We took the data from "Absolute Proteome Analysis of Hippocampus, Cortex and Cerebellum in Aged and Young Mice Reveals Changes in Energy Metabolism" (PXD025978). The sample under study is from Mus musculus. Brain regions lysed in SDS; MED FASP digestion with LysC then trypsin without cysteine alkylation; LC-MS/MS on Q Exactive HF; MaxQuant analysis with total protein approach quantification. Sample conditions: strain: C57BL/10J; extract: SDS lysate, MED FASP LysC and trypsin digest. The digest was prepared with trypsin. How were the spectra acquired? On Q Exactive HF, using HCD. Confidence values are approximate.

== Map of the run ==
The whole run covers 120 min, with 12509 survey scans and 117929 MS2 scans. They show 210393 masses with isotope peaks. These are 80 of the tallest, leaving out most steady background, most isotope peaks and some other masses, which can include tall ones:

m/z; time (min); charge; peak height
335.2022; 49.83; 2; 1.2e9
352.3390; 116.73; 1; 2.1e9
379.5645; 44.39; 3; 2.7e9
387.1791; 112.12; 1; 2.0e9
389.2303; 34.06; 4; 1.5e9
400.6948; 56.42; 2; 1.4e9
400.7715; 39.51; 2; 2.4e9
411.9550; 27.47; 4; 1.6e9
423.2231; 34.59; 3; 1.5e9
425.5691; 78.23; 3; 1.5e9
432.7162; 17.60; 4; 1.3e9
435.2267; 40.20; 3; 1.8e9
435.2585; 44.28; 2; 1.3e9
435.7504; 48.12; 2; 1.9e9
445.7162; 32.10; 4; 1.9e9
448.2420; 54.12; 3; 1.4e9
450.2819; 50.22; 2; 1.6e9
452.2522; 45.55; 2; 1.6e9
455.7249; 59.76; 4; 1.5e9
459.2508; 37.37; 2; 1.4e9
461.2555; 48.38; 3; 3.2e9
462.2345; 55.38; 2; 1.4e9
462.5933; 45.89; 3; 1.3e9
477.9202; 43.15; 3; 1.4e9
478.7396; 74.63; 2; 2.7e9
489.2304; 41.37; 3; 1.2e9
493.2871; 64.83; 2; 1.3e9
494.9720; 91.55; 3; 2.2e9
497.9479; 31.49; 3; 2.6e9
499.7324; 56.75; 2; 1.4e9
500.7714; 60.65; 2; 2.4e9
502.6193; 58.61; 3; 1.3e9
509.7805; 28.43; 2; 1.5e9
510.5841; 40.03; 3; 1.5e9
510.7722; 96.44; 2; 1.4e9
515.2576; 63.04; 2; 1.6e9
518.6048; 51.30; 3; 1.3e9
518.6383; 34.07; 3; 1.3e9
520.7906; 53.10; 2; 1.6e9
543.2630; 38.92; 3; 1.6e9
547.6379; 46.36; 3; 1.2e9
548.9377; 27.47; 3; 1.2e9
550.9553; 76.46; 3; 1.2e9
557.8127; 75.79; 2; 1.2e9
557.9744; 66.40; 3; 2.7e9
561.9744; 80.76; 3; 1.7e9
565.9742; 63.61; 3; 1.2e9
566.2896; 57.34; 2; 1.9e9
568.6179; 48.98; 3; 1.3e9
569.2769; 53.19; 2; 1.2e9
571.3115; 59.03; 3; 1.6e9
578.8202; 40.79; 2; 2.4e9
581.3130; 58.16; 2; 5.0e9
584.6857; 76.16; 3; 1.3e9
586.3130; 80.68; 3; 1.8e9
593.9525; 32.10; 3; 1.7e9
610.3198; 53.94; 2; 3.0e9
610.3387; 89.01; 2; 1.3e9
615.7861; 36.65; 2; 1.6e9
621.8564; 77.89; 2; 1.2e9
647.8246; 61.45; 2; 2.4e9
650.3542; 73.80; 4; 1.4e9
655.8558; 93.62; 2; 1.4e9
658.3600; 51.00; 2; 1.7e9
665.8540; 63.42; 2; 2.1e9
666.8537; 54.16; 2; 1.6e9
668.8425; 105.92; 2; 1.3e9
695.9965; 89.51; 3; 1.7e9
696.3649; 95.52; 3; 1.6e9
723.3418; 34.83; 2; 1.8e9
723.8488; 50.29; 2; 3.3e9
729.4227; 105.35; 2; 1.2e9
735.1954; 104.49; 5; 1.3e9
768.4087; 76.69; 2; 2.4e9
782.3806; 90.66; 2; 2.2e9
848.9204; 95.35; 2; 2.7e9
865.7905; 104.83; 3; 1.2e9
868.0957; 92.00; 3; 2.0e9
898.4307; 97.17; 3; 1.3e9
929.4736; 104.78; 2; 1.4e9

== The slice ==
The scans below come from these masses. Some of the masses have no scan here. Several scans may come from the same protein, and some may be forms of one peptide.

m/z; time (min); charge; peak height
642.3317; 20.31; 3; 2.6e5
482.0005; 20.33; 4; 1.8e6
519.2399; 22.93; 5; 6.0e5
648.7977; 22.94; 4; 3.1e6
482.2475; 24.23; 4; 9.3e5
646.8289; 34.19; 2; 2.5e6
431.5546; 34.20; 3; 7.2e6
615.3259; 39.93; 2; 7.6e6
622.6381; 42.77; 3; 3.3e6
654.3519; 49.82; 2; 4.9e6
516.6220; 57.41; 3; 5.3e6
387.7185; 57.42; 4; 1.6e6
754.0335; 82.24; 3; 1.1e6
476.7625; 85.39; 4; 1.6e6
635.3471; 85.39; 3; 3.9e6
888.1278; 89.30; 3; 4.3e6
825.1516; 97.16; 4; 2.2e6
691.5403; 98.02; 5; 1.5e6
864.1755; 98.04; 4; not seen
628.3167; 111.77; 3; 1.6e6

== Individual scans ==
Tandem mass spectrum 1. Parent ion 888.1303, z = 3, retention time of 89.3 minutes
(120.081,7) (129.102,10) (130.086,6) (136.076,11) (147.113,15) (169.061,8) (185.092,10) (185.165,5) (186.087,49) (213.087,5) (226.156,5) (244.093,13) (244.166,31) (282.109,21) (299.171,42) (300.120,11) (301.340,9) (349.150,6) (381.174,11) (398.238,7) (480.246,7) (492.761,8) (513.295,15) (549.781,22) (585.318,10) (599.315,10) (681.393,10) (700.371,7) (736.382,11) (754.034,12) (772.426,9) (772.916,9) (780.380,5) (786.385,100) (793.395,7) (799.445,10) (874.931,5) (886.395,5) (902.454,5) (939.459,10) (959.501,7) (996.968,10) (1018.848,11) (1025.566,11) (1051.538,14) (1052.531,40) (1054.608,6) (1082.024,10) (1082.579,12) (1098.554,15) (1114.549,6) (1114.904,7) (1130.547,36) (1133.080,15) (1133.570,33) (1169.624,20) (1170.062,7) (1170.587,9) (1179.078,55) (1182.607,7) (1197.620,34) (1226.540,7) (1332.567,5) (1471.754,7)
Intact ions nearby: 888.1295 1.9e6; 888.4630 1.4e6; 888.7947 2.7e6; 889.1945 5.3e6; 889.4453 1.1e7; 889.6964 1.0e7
Proposed sequence: GQLVYGQLMEPVNRENFTQTLPK
Confidence: 90%
Also possible: none
Protein: Protein FAM171B (Fam171b, Q14CH0)
Marked peaks: [(120.081, "imm. F"), (129.102, "y_1-H2O"), (130.086, "y_1-NH3"), (136.076, "imm. Y"), (147.113, "y_1"), (169.061, "b_2-NH3"), (186.087, "b_2"), (226.156, "y_2-H2O"), (244.166, "y_2"), (299.171, "b_3"), (349.150, "int. YGQ"), (398.238, "b_4"), (902.454, "y_15++"), (1051.538, "y_18++"), (1133.080, "y_19++"), (1182.607, "y_20++")]

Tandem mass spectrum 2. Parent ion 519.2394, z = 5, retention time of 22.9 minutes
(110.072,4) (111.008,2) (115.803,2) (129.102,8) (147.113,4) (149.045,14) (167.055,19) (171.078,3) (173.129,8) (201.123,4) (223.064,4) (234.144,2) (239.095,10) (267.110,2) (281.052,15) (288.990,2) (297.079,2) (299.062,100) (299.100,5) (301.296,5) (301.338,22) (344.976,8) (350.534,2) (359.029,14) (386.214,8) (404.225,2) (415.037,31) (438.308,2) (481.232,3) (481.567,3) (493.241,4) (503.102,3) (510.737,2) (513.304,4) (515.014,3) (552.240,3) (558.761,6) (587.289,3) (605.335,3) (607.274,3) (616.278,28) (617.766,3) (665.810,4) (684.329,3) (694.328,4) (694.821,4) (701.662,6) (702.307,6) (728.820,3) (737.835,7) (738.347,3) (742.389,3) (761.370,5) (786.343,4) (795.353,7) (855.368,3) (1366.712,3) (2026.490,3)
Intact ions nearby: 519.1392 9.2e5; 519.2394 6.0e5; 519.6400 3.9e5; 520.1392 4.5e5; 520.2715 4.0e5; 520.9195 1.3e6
Proposed sequence: RTQSNDTSLDSGVDMNEHQSSRK
Confidence: 99%
Also possible: none
Protein: Protein FAM171B (Fam171b, Q14CH0)
Marked peaks: [(110.072, "imm. H"), (129.102, "y_1-H2O"), (147.113, "y_1"), (386.214, "b_3"), (493.241, "y_8++"), (558.761, "y_9++"), (587.289, "b_5"), (605.335, "y_5"), (607.274, "y_10-H2O++"), (616.278, "y_10++"), (665.810, "y_11++"), (694.328, "y_12++"), (702.307, "b_6"), (728.820, "y_13-H2O++"), (737.835, "y_13++"), (742.389, "y_6"), (786.343, "b_7-NH3"), (795.353, "y_14++")]

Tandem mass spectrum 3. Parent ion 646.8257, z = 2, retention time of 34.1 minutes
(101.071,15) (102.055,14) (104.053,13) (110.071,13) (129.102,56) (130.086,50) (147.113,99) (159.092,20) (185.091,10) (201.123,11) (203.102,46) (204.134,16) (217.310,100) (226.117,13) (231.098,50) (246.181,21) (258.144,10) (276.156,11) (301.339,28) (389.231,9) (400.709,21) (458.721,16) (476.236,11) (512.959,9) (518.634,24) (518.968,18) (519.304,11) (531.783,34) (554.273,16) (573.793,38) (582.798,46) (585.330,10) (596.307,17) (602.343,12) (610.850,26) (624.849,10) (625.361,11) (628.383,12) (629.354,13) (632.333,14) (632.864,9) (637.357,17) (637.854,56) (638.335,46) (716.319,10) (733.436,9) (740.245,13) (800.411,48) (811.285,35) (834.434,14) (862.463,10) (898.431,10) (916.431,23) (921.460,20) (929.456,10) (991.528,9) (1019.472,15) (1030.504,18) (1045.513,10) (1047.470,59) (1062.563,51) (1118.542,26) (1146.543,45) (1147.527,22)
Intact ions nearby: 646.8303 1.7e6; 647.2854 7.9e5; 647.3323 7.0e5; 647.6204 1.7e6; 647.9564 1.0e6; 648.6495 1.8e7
Proposed sequence: TEAEERISMVK
Confidence: 90%
Also possible: none
Protein: Protein FAM171B (Fam171b, Q14CH0)
Marked peaks: [(102.055, "imm. E"), (104.053, "imm. M"), (129.102, "y_1-H2O"), (130.086, "y_1-NH3"), (147.113, "y_1"), (203.102, "a_2"), (231.098, "b_2"), (246.181, "y_2"), (458.721, "b_8++"), (531.783, "y_9++"), (596.307, "y_10++"), (716.319, "b_6"), (733.436, "y_6"), (898.431, "b_8-H2O"), (916.431, "b_8"), (991.528, "y_8"), (1047.470, "b_9"), (1062.563, "y_9"), (1118.542, "a_10"), (1146.543, "b_10")]

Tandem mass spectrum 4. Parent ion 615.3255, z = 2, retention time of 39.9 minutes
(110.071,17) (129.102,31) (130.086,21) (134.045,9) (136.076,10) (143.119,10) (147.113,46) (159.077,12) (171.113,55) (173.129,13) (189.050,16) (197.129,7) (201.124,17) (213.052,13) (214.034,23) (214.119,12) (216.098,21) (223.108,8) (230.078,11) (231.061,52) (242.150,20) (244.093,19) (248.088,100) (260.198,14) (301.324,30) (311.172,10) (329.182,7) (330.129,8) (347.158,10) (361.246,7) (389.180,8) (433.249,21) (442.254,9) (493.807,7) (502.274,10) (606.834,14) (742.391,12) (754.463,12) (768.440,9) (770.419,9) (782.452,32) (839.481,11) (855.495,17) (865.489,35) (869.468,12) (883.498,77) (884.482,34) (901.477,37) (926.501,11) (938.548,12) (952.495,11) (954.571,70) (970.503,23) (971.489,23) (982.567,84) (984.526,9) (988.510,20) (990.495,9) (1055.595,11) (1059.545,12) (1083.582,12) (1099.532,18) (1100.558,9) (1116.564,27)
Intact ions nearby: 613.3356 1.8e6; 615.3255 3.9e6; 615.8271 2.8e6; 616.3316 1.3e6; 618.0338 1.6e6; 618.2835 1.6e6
Proposed sequence: no reliable match

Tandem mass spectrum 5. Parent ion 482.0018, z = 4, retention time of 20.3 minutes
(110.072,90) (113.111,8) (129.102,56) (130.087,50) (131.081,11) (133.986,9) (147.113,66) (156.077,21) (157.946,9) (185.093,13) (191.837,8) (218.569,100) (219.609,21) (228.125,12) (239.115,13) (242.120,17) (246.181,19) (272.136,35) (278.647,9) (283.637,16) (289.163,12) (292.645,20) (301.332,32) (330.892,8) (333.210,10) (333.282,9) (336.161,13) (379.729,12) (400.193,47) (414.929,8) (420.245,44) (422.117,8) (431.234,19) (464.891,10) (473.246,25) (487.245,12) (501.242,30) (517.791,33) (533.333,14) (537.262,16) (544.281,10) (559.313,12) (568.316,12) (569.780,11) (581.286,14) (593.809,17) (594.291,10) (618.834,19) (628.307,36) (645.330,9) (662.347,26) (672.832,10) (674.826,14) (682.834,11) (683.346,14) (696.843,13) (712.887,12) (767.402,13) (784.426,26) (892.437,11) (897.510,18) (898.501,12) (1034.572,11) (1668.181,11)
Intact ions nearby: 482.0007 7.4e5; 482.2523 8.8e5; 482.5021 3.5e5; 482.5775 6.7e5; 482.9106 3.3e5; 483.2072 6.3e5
Proposed sequence: RDQTTSTTHINHISSVK
Confidence: 99%
Also possible: none
Protein: Protein FAM171B (Fam171b, Q14CH0)
Marked peaks: [(110.072, "imm. H"), (129.102, "y_1-H2O"), (130.087, "y_1-NH3"), (147.113, "y_1"), (239.115, "int. TH"), (242.120, "b_4-H2O++"), (246.181, "y_2"), (272.136, "b_2"), (292.645, "b_5-H2O++"), (333.210, "y_3"), (336.161, "b_6-H2O++"), (400.193, "b_3"), (420.245, "y_4"), (464.891, "b_12+++"), (473.246, "a_4"), (501.242, "b_4"), (517.791, "y_9++"), (533.333, "y_5"), (559.313, "y_10-H2O++"), (568.316, "y_10++"), (618.834, "y_11++"), (628.307, "b_11++"), (662.347, "y_12++"), (696.843, "b_12++"), (712.887, "y_13++"), (767.402, "y_7-NH3"), (784.426, "y_7"), (897.510, "y_8"), (1034.572, "y_9")]

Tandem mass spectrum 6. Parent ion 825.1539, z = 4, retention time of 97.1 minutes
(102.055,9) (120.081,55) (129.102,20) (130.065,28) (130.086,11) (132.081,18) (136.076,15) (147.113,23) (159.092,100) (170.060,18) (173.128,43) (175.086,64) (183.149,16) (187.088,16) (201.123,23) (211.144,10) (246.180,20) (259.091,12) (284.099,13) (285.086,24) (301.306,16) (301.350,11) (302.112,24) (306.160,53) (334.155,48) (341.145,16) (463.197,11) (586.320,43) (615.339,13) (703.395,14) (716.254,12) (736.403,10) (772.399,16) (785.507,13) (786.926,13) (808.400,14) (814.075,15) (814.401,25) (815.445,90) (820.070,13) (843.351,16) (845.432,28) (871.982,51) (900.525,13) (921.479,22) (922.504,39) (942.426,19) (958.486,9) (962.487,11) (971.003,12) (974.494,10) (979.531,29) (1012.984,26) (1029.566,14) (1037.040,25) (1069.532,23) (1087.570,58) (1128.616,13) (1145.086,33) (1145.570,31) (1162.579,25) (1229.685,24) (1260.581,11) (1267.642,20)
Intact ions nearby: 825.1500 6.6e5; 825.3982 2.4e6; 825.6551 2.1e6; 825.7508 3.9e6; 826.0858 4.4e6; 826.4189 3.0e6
Proposed sequence: FWEEATPIWITNQRAGHASGAAMWPGADVK
Confidence: 90%
Also possible: none
Protein: Ectonucleotide pyrophosphatase/phosphodiesterase family member 5 (Enpp5, Q9EQG7)
Marked peaks: [(102.055, "imm. E"), (120.081, "imm. F"), (129.102, "y_1-H2O"), (130.086, "y_1-NH3"), (147.113, "y_1"), (159.092, "imm. W"), (246.180, "y_2"), (306.160, "a_2"), (334.155, "b_2"), (341.145, "int. PGAD"), (463.197, "b_3"), (586.320, "y_6"), (772.399, "y_7"), (845.432, "y_24+++"), (1012.984, "y_20++"), (1069.532, "y_21++"), (1162.579, "b_21++"), (1267.642, "y_24++")]

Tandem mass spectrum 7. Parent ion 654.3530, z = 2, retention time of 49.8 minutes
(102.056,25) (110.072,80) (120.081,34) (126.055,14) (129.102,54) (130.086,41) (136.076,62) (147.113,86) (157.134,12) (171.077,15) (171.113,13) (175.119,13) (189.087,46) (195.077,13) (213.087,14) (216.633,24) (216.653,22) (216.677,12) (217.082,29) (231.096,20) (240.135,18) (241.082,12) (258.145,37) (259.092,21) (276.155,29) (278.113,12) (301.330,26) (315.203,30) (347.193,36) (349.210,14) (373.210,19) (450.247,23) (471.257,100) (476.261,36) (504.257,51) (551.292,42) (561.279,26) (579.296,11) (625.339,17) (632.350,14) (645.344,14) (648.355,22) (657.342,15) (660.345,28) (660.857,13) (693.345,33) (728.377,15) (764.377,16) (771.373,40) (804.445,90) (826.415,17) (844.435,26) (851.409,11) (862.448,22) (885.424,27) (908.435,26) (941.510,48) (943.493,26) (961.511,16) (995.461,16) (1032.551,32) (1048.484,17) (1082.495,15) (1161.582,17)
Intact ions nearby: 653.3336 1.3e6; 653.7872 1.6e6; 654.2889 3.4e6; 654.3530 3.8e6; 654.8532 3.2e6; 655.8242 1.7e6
Proposed sequence: unidentified
Some peaks fit a peptide that may have been co-isolated: EEYNGYTGAFR/2 at m/z 653.79, with y_1 175.119, b_2 259.092, y_4 450.247, y_5 551.292, y_7 771.373, y_8 885.424, y_9 1048.484

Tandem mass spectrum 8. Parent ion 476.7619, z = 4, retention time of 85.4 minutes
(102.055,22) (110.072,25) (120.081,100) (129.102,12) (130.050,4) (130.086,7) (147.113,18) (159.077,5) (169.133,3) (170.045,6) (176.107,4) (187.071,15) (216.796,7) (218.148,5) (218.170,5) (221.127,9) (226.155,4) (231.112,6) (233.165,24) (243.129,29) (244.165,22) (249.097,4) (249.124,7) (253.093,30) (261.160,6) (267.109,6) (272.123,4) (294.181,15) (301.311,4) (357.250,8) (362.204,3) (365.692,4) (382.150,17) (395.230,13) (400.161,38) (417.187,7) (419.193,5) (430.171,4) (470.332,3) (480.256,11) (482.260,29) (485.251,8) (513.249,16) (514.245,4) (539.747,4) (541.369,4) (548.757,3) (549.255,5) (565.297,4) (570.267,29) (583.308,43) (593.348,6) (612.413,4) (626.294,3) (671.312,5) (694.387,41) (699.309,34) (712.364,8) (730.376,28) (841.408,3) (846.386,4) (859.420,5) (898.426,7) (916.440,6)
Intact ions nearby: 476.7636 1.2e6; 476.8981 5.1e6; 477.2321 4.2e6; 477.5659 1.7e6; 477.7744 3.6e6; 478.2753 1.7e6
Proposed sequence: EHYTLIDHSPVAAILPK
Confidence: 99%
Also possible: none
Protein: Ectonucleotide pyrophosphatase/phosphodiesterase family member 5 (Enpp5, Q9EQG7)
Marked peaks: [(102.055, "a_1"), (110.072, "imm. H"), (129.102, "y_1-H2O"), (130.086, "y_1-NH3"), (147.113, "y_1"), (226.155, "y_2-H2O"), (244.165, "y_2"), (249.097, "b_2-H2O"), (267.109, "b_2"), (357.250, "y_3"), (430.171, "b_3"), (470.332, "y_4"), (539.747, "b_9-H2O++"), (541.369, "y_5"), (548.757, "b_9++"), (612.413, "y_6"), (626.294, "b_5-H2O")]

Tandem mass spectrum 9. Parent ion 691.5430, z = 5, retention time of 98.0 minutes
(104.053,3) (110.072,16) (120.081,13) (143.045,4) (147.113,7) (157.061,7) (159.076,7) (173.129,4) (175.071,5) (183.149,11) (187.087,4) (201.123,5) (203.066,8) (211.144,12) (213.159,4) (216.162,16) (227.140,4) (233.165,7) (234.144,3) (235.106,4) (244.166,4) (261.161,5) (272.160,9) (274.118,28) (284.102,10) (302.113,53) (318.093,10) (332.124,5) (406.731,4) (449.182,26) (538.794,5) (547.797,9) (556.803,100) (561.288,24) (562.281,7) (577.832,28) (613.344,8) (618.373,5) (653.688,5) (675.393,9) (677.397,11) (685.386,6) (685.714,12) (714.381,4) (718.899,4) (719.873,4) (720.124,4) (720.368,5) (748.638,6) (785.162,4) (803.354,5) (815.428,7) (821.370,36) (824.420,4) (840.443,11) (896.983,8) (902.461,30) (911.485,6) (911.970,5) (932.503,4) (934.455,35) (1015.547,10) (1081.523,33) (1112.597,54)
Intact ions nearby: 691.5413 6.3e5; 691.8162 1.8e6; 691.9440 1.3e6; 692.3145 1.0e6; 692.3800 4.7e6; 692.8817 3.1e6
Proposed sequence: SDDFLLGNHGYDNALAEMHPIFLAHGPAFRK
Confidence: 90%
Also possible: none
Protein: Ectonucleotide pyrophosphatase/phosphodiesterase family member 5 (Enpp5, Q9EQG7)
Marked peaks: [(104.053, "imm. M"), (110.072, "imm. H"), (120.081, "imm. F"), (147.113, "y_1"), (175.071, "a_2"), (203.066, "b_2"), (261.161, "y_4++"), (318.093, "b_3"), (406.731, "y_7++"), (618.373, "y_5"), (675.393, "y_6"), (677.397, "y_12++"), (911.485, "y_16++")]
Likely interfering peptide: DWFIEMPTESK/2 at m/z 691.82, with y_2 234.144, b_2 302.113, b_3 449.182, y_5 561.288, y_7 821.370, y_8 934.455, y_9 1081.523

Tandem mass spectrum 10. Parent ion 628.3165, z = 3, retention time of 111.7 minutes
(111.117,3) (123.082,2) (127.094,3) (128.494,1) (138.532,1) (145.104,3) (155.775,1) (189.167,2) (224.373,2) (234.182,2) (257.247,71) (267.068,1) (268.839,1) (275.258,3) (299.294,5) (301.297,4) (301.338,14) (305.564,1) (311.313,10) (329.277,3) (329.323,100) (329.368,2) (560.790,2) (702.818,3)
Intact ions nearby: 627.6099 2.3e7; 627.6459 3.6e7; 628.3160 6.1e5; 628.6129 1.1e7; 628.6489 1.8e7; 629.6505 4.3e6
Proposed sequence: no reliable match

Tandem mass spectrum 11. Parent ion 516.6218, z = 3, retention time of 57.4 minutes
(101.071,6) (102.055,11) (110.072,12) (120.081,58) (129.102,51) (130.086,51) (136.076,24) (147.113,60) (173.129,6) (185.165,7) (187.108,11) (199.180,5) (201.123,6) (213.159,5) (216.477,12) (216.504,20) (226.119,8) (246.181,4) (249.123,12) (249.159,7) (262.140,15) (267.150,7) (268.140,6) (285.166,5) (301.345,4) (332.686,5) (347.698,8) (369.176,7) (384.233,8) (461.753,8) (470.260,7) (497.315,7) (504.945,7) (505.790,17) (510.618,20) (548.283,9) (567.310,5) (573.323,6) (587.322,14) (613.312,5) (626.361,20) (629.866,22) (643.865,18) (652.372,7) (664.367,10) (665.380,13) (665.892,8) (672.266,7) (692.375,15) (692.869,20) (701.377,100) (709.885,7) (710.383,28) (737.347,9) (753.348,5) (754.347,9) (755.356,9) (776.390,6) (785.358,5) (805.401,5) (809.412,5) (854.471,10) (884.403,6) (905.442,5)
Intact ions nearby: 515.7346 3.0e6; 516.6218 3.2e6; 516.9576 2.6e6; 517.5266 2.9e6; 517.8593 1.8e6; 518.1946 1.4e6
Proposed sequence: QRVIELDRYLDK
Confidence: 99%
Also possible: none
Protein: Ectonucleotide pyrophosphatase/phosphodiesterase family member 5 (Enpp5, Q9EQG7)
Marked peaks: [(101.071, "a_1"), (102.055, "imm. E"), (129.102, "y_1-H2O"), (130.086, "y_1-NH3"), (136.076, "imm. Y"), (147.113, "y_1"), (185.165, "int. VI-CO"), (213.159, "int. VI"), (249.159, "b_4++"), (262.140, "y_2"), (268.140, "b_2-NH3"), (285.166, "b_2"), (347.698, "y_5++"), (384.233, "b_3"), (461.753, "y_7++"), (497.315, "b_4"), (505.790, "b_8++"), (510.618, "precursor-H2O+++"), (548.283, "int. LDRY"), (587.322, "b_9++"), (626.361, "b_5"), (643.865, "b_10++"), (692.375, "b_11-H2O++"), (692.869, "b_11-NH3++"), (701.377, "b_11++"), (809.412, "y_6"), (854.471, "b_7")]

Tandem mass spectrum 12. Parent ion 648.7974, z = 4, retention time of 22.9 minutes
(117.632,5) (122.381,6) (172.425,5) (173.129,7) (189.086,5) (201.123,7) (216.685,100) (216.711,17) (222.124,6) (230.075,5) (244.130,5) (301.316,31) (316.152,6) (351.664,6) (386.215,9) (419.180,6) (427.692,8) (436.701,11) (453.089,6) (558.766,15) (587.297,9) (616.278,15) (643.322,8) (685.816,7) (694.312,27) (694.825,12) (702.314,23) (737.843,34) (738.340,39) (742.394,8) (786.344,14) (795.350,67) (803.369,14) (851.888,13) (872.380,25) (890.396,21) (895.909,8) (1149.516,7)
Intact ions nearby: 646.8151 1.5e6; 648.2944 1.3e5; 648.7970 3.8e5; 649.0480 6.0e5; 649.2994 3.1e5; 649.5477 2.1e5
The same neutral mass as scan 2, in a different charge state and at about the same time. The peaks in common include scan 2's b_5, b_6, y_6, y_9++, y_10++, y_12++, y_13++ and y_14++.
Proposed sequence: RTQSNDTSLDSGVDMNEHQSSRK
Confidence: 99%
Also possible: none
Protein: Protein FAM171B (Fam171b, Q14CH0)
Marked peaks: [(173.129, "int. SL-CO"), (189.086, "int. TS"), (201.123, "int. SL"), (230.075, "int. ND"), (244.130, "int. SGV"), (316.152, "int. SLD"), (351.664, "b_6++"), (386.215, "b_3"), (436.701, "b_8-H2O++"), (558.766, "y_9++"), (587.297, "b_5"), (616.278, "y_10++"), (685.816, "y_12-NH3++"), (694.312, "y_12++"), (702.314, "b_6"), (737.843, "y_13++"), (738.340, "y_13++ iso1"), (742.394, "y_6"), (786.344, "b_7-NH3"), (795.350, "y_14++"), (803.369, "b_7"), (851.888, "y_15++"), (872.380, "b_8-H2O"), (890.396, "b_8")]

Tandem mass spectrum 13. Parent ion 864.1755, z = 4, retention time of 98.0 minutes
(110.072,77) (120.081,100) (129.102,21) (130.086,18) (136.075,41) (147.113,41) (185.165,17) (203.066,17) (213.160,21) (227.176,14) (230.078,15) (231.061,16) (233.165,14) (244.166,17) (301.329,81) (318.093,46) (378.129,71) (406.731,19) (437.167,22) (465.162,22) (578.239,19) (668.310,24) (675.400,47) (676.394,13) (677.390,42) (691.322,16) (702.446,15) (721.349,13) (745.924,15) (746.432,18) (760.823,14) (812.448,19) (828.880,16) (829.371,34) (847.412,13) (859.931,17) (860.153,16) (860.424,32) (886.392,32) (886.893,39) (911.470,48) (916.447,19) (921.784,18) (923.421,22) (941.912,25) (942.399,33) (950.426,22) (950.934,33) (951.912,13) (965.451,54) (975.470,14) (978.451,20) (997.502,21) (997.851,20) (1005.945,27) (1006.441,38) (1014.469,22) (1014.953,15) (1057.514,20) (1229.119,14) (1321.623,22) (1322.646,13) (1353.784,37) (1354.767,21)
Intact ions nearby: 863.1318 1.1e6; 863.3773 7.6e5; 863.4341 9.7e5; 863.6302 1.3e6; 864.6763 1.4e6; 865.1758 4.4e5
The same neutral mass as scan 9, in a different charge state and at about the same time. Shared peaks include scan 9's b_2, b_3, y_1, y_6, y_7++, y_12++ and y_16++.
Proposed sequence: SDDFLLGNHGYDNALAEMHPIFLAHGPAFRK
Confidence: 90%
Also possible: none
Protein: Ectonucleotide pyrophosphatase/phosphodiesterase family member 5 (Enpp5, Q9EQG7)
Marked peaks: [(110.072, "imm. H"), (120.081, "imm. F"), (129.102, "y_1-H2O"), (130.086, "y_1-NH3"), (136.075, "imm. Y"), (147.113, "y_1"), (203.066, "b_2"), (227.176, "int. LL"), (230.078, "int. DN"), (231.061, "int. DD"), (318.093, "b_3"), (378.129, "int. DDF"), (406.731, "y_7++"), (437.167, "a_4"), (465.162, "b_4"), (578.239, "b_5"), (675.400, "y_6"), (677.390, "y_12++"), (691.322, "b_6"), (745.924, "y_13++"), (746.432, "y_13++ iso1"), (812.448, "y_7"), (859.931, "precursor-NH3++++"), (911.470, "y_16++"), (921.784, "y_25+++"), (978.451, "b_27+++"), (1321.623, "b_24++"), (1353.784, "y_12")]

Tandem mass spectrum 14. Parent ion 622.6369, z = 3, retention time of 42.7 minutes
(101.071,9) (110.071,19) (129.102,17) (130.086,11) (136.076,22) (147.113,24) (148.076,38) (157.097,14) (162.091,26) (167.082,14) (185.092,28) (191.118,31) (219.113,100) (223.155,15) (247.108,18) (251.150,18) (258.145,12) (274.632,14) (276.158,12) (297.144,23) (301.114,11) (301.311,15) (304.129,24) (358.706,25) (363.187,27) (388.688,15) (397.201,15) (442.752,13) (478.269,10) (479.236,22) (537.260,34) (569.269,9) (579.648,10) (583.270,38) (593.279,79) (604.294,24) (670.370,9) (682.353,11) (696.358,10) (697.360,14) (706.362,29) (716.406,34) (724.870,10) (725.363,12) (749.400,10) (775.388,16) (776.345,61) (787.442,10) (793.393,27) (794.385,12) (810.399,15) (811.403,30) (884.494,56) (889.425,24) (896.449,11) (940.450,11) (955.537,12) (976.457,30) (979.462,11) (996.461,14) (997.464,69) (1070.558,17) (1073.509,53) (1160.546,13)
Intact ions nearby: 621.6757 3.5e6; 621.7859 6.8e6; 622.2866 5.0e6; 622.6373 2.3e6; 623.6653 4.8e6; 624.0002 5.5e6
Proposed sequence: HINNNLSPSLGDAQEEK
Confidence: 99%
Also possible: none
Protein: Protein FAM171B (Fam171b, Q14CH0)
Marked peaks: [(101.071, "imm. Q"), (110.071, "imm. H"), (129.102, "y_1-H2O"), (130.086, "y_1-NH3"), (147.113, "y_1"), (223.155, "a_2"), (251.150, "b_2"), (258.145, "y_2-H2O"), (276.158, "y_2"), (297.144, "b_5++"), (388.688, "b_7-NH3++"), (397.201, "b_7++"), (479.236, "b_4"), (537.260, "y_10++"), (593.279, "b_5"), (604.294, "y_5"), (706.362, "b_6"), (775.388, "b_7-H2O"), (776.345, "y_7"), (793.393, "b_7"), (889.425, "y_8"), (976.457, "y_9"), (1073.509, "y_10"), (1160.546, "y_11")]

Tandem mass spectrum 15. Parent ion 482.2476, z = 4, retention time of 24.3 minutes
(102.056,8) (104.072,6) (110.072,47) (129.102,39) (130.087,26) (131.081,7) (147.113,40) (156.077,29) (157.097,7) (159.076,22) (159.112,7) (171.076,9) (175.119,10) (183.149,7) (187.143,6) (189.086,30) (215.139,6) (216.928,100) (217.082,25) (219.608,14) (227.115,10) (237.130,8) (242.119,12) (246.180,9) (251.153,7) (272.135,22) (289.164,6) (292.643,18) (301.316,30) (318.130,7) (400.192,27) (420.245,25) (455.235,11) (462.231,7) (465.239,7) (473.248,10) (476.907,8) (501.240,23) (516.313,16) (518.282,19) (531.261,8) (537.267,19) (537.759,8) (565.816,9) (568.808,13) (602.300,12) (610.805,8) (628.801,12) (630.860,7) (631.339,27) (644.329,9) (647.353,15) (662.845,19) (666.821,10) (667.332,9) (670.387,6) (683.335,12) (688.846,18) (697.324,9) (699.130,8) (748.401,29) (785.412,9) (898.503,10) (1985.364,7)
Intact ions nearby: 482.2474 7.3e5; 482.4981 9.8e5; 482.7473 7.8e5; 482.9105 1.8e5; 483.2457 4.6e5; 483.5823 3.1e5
Against scan 5, the neutral mass is about 0.98 Da heavier. Shared peaks include that scan's b_2, b_3, b_4, y_1, y_2 and y_4. Shifted by that mass, divided by the ion's charge: scan 5's b_11++ to 628.801, b_12++ to 697.324, y_7 to 785.412, y_8 to 898.503, y_9++ to 518.282.
Proposed sequence: RDQTTSTTHIN[Deamidated]HISSVK
Confidence: 99%
Also possible: none
Protein: Protein FAM171B (Fam171b, Q14CH0)
Marked peaks: [(110.072, "imm. H"), (129.102, "y_1-H2O"), (130.087, "y_1-NH3"), (147.113, "y_1"), (242.119, "b_4-H2O++"), (246.180, "y_2"), (272.135, "b_2"), (292.643, "b_5-H2O++"), (400.192, "b_3"), (420.245, "y_4"), (473.248, "a_4"), (501.240, "b_4"), (518.282, "y_9++"), (568.808, "y_10++"), (628.801, "b_11++"), (662.845, "y_12++"), (670.387, "y_6"), (697.324, "b_12++"), (785.412, "y_7"), (898.503, "y_8")]

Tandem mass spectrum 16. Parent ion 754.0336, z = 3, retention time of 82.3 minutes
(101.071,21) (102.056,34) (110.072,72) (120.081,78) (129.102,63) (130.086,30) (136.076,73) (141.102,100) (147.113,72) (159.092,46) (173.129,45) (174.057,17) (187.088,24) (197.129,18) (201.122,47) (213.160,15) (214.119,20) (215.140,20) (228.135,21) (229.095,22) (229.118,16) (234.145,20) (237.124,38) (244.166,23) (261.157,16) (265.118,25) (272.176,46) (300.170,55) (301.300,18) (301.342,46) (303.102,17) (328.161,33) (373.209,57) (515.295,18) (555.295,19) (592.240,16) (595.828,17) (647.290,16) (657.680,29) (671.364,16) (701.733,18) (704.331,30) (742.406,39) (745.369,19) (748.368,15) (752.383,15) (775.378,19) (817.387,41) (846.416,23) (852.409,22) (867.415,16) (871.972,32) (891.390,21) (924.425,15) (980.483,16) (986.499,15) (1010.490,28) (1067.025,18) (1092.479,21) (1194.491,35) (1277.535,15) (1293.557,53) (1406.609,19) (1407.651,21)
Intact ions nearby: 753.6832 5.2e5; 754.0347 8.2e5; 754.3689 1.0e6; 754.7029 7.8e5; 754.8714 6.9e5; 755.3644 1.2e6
Proposed sequence: LWNNVNLIVTSDHGMTQCSK
Confidence: 90%
Also possible: none
Protein: Ectonucleotide pyrophosphatase/phosphodiesterase family member 5 (Enpp5, Q9EQG7)
Marked peaks: [(101.071, "imm. Q"), (110.072, "imm. H"), (129.102, "y_1-H2O"), (130.086, "y_1-NH3"), (147.113, "y_1"), (159.092, "imm. W"), (234.145, "y_2"), (272.176, "a_2"), (300.170, "b_2"), (328.161, "int. NNV"), (647.290, "y_12++"), (745.369, "b_13-NH3++"), (817.387, "y_15++"), (891.390, "y_8"), (1194.491, "y_11"), (1293.557, "y_12")]

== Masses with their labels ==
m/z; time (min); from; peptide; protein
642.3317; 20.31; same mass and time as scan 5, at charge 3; RDQTTSTTHINHISSVK; Fam171b
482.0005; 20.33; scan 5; RDQTTSTTHINHISSVK; Fam171b
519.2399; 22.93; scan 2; RTQSNDTSLDSGVDMNEHQSSRK; Fam171b
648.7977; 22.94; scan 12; RTQSNDTSLDSGVDMNEHQSSRK; Fam171b
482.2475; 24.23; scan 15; RDQTTSTTHIN[Deamidated]HISSVK; Fam171b
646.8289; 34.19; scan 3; TEAEERISMVK; Fam171b
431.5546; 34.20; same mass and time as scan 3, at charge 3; TEAEERISMVK; Fam171b
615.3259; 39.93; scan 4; unknown; -
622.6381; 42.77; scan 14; HINNNLSPSLGDAQEEK; Fam171b
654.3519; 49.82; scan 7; unknown; -
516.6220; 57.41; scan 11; QRVIELDRYLDK; Enpp5
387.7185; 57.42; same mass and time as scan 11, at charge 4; QRVIELDRYLDK; Enpp5
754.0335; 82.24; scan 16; LWNNVNLIVTSDHGMTQCSK; Enpp5
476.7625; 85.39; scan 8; EHYTLIDHSPVAAILPK; Enpp5
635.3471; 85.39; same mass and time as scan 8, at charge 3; EHYTLIDHSPVAAILPK; Enpp5
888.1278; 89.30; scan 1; GQLVYGQLMEPVNRENFTQTLPK; Fam171b
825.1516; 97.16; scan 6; FWEEATPIWITNQRAGHASGAAMWPGADVK; Enpp5
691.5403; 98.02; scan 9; SDDFLLGNHGYDNALAEMHPIFLAHGPAFRK; Enpp5
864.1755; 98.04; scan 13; SDDFLLGNHGYDNALAEMHPIFLAHGPAFRK; Enpp5
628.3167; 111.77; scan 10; unknown; -

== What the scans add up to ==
- Scans 1, 2, 3, 5, 12, 14 and 15: 5 peptides of Protein FAM171B (Fam171b, Q14CH0). These scans cover residues 400-416, 445-455, 495-511, 565-587 and 695-717 of its 825 residues.
- Scans 6, 8, 9, 11, 13 and 16: 5 peptides of Ectonucleotide pyrophosphatase/phosphodiesterase family member 5 (Enpp5, Q9EQG7). These scans cover residues 116-145, 227-275 and 331-361 of its 477 residues.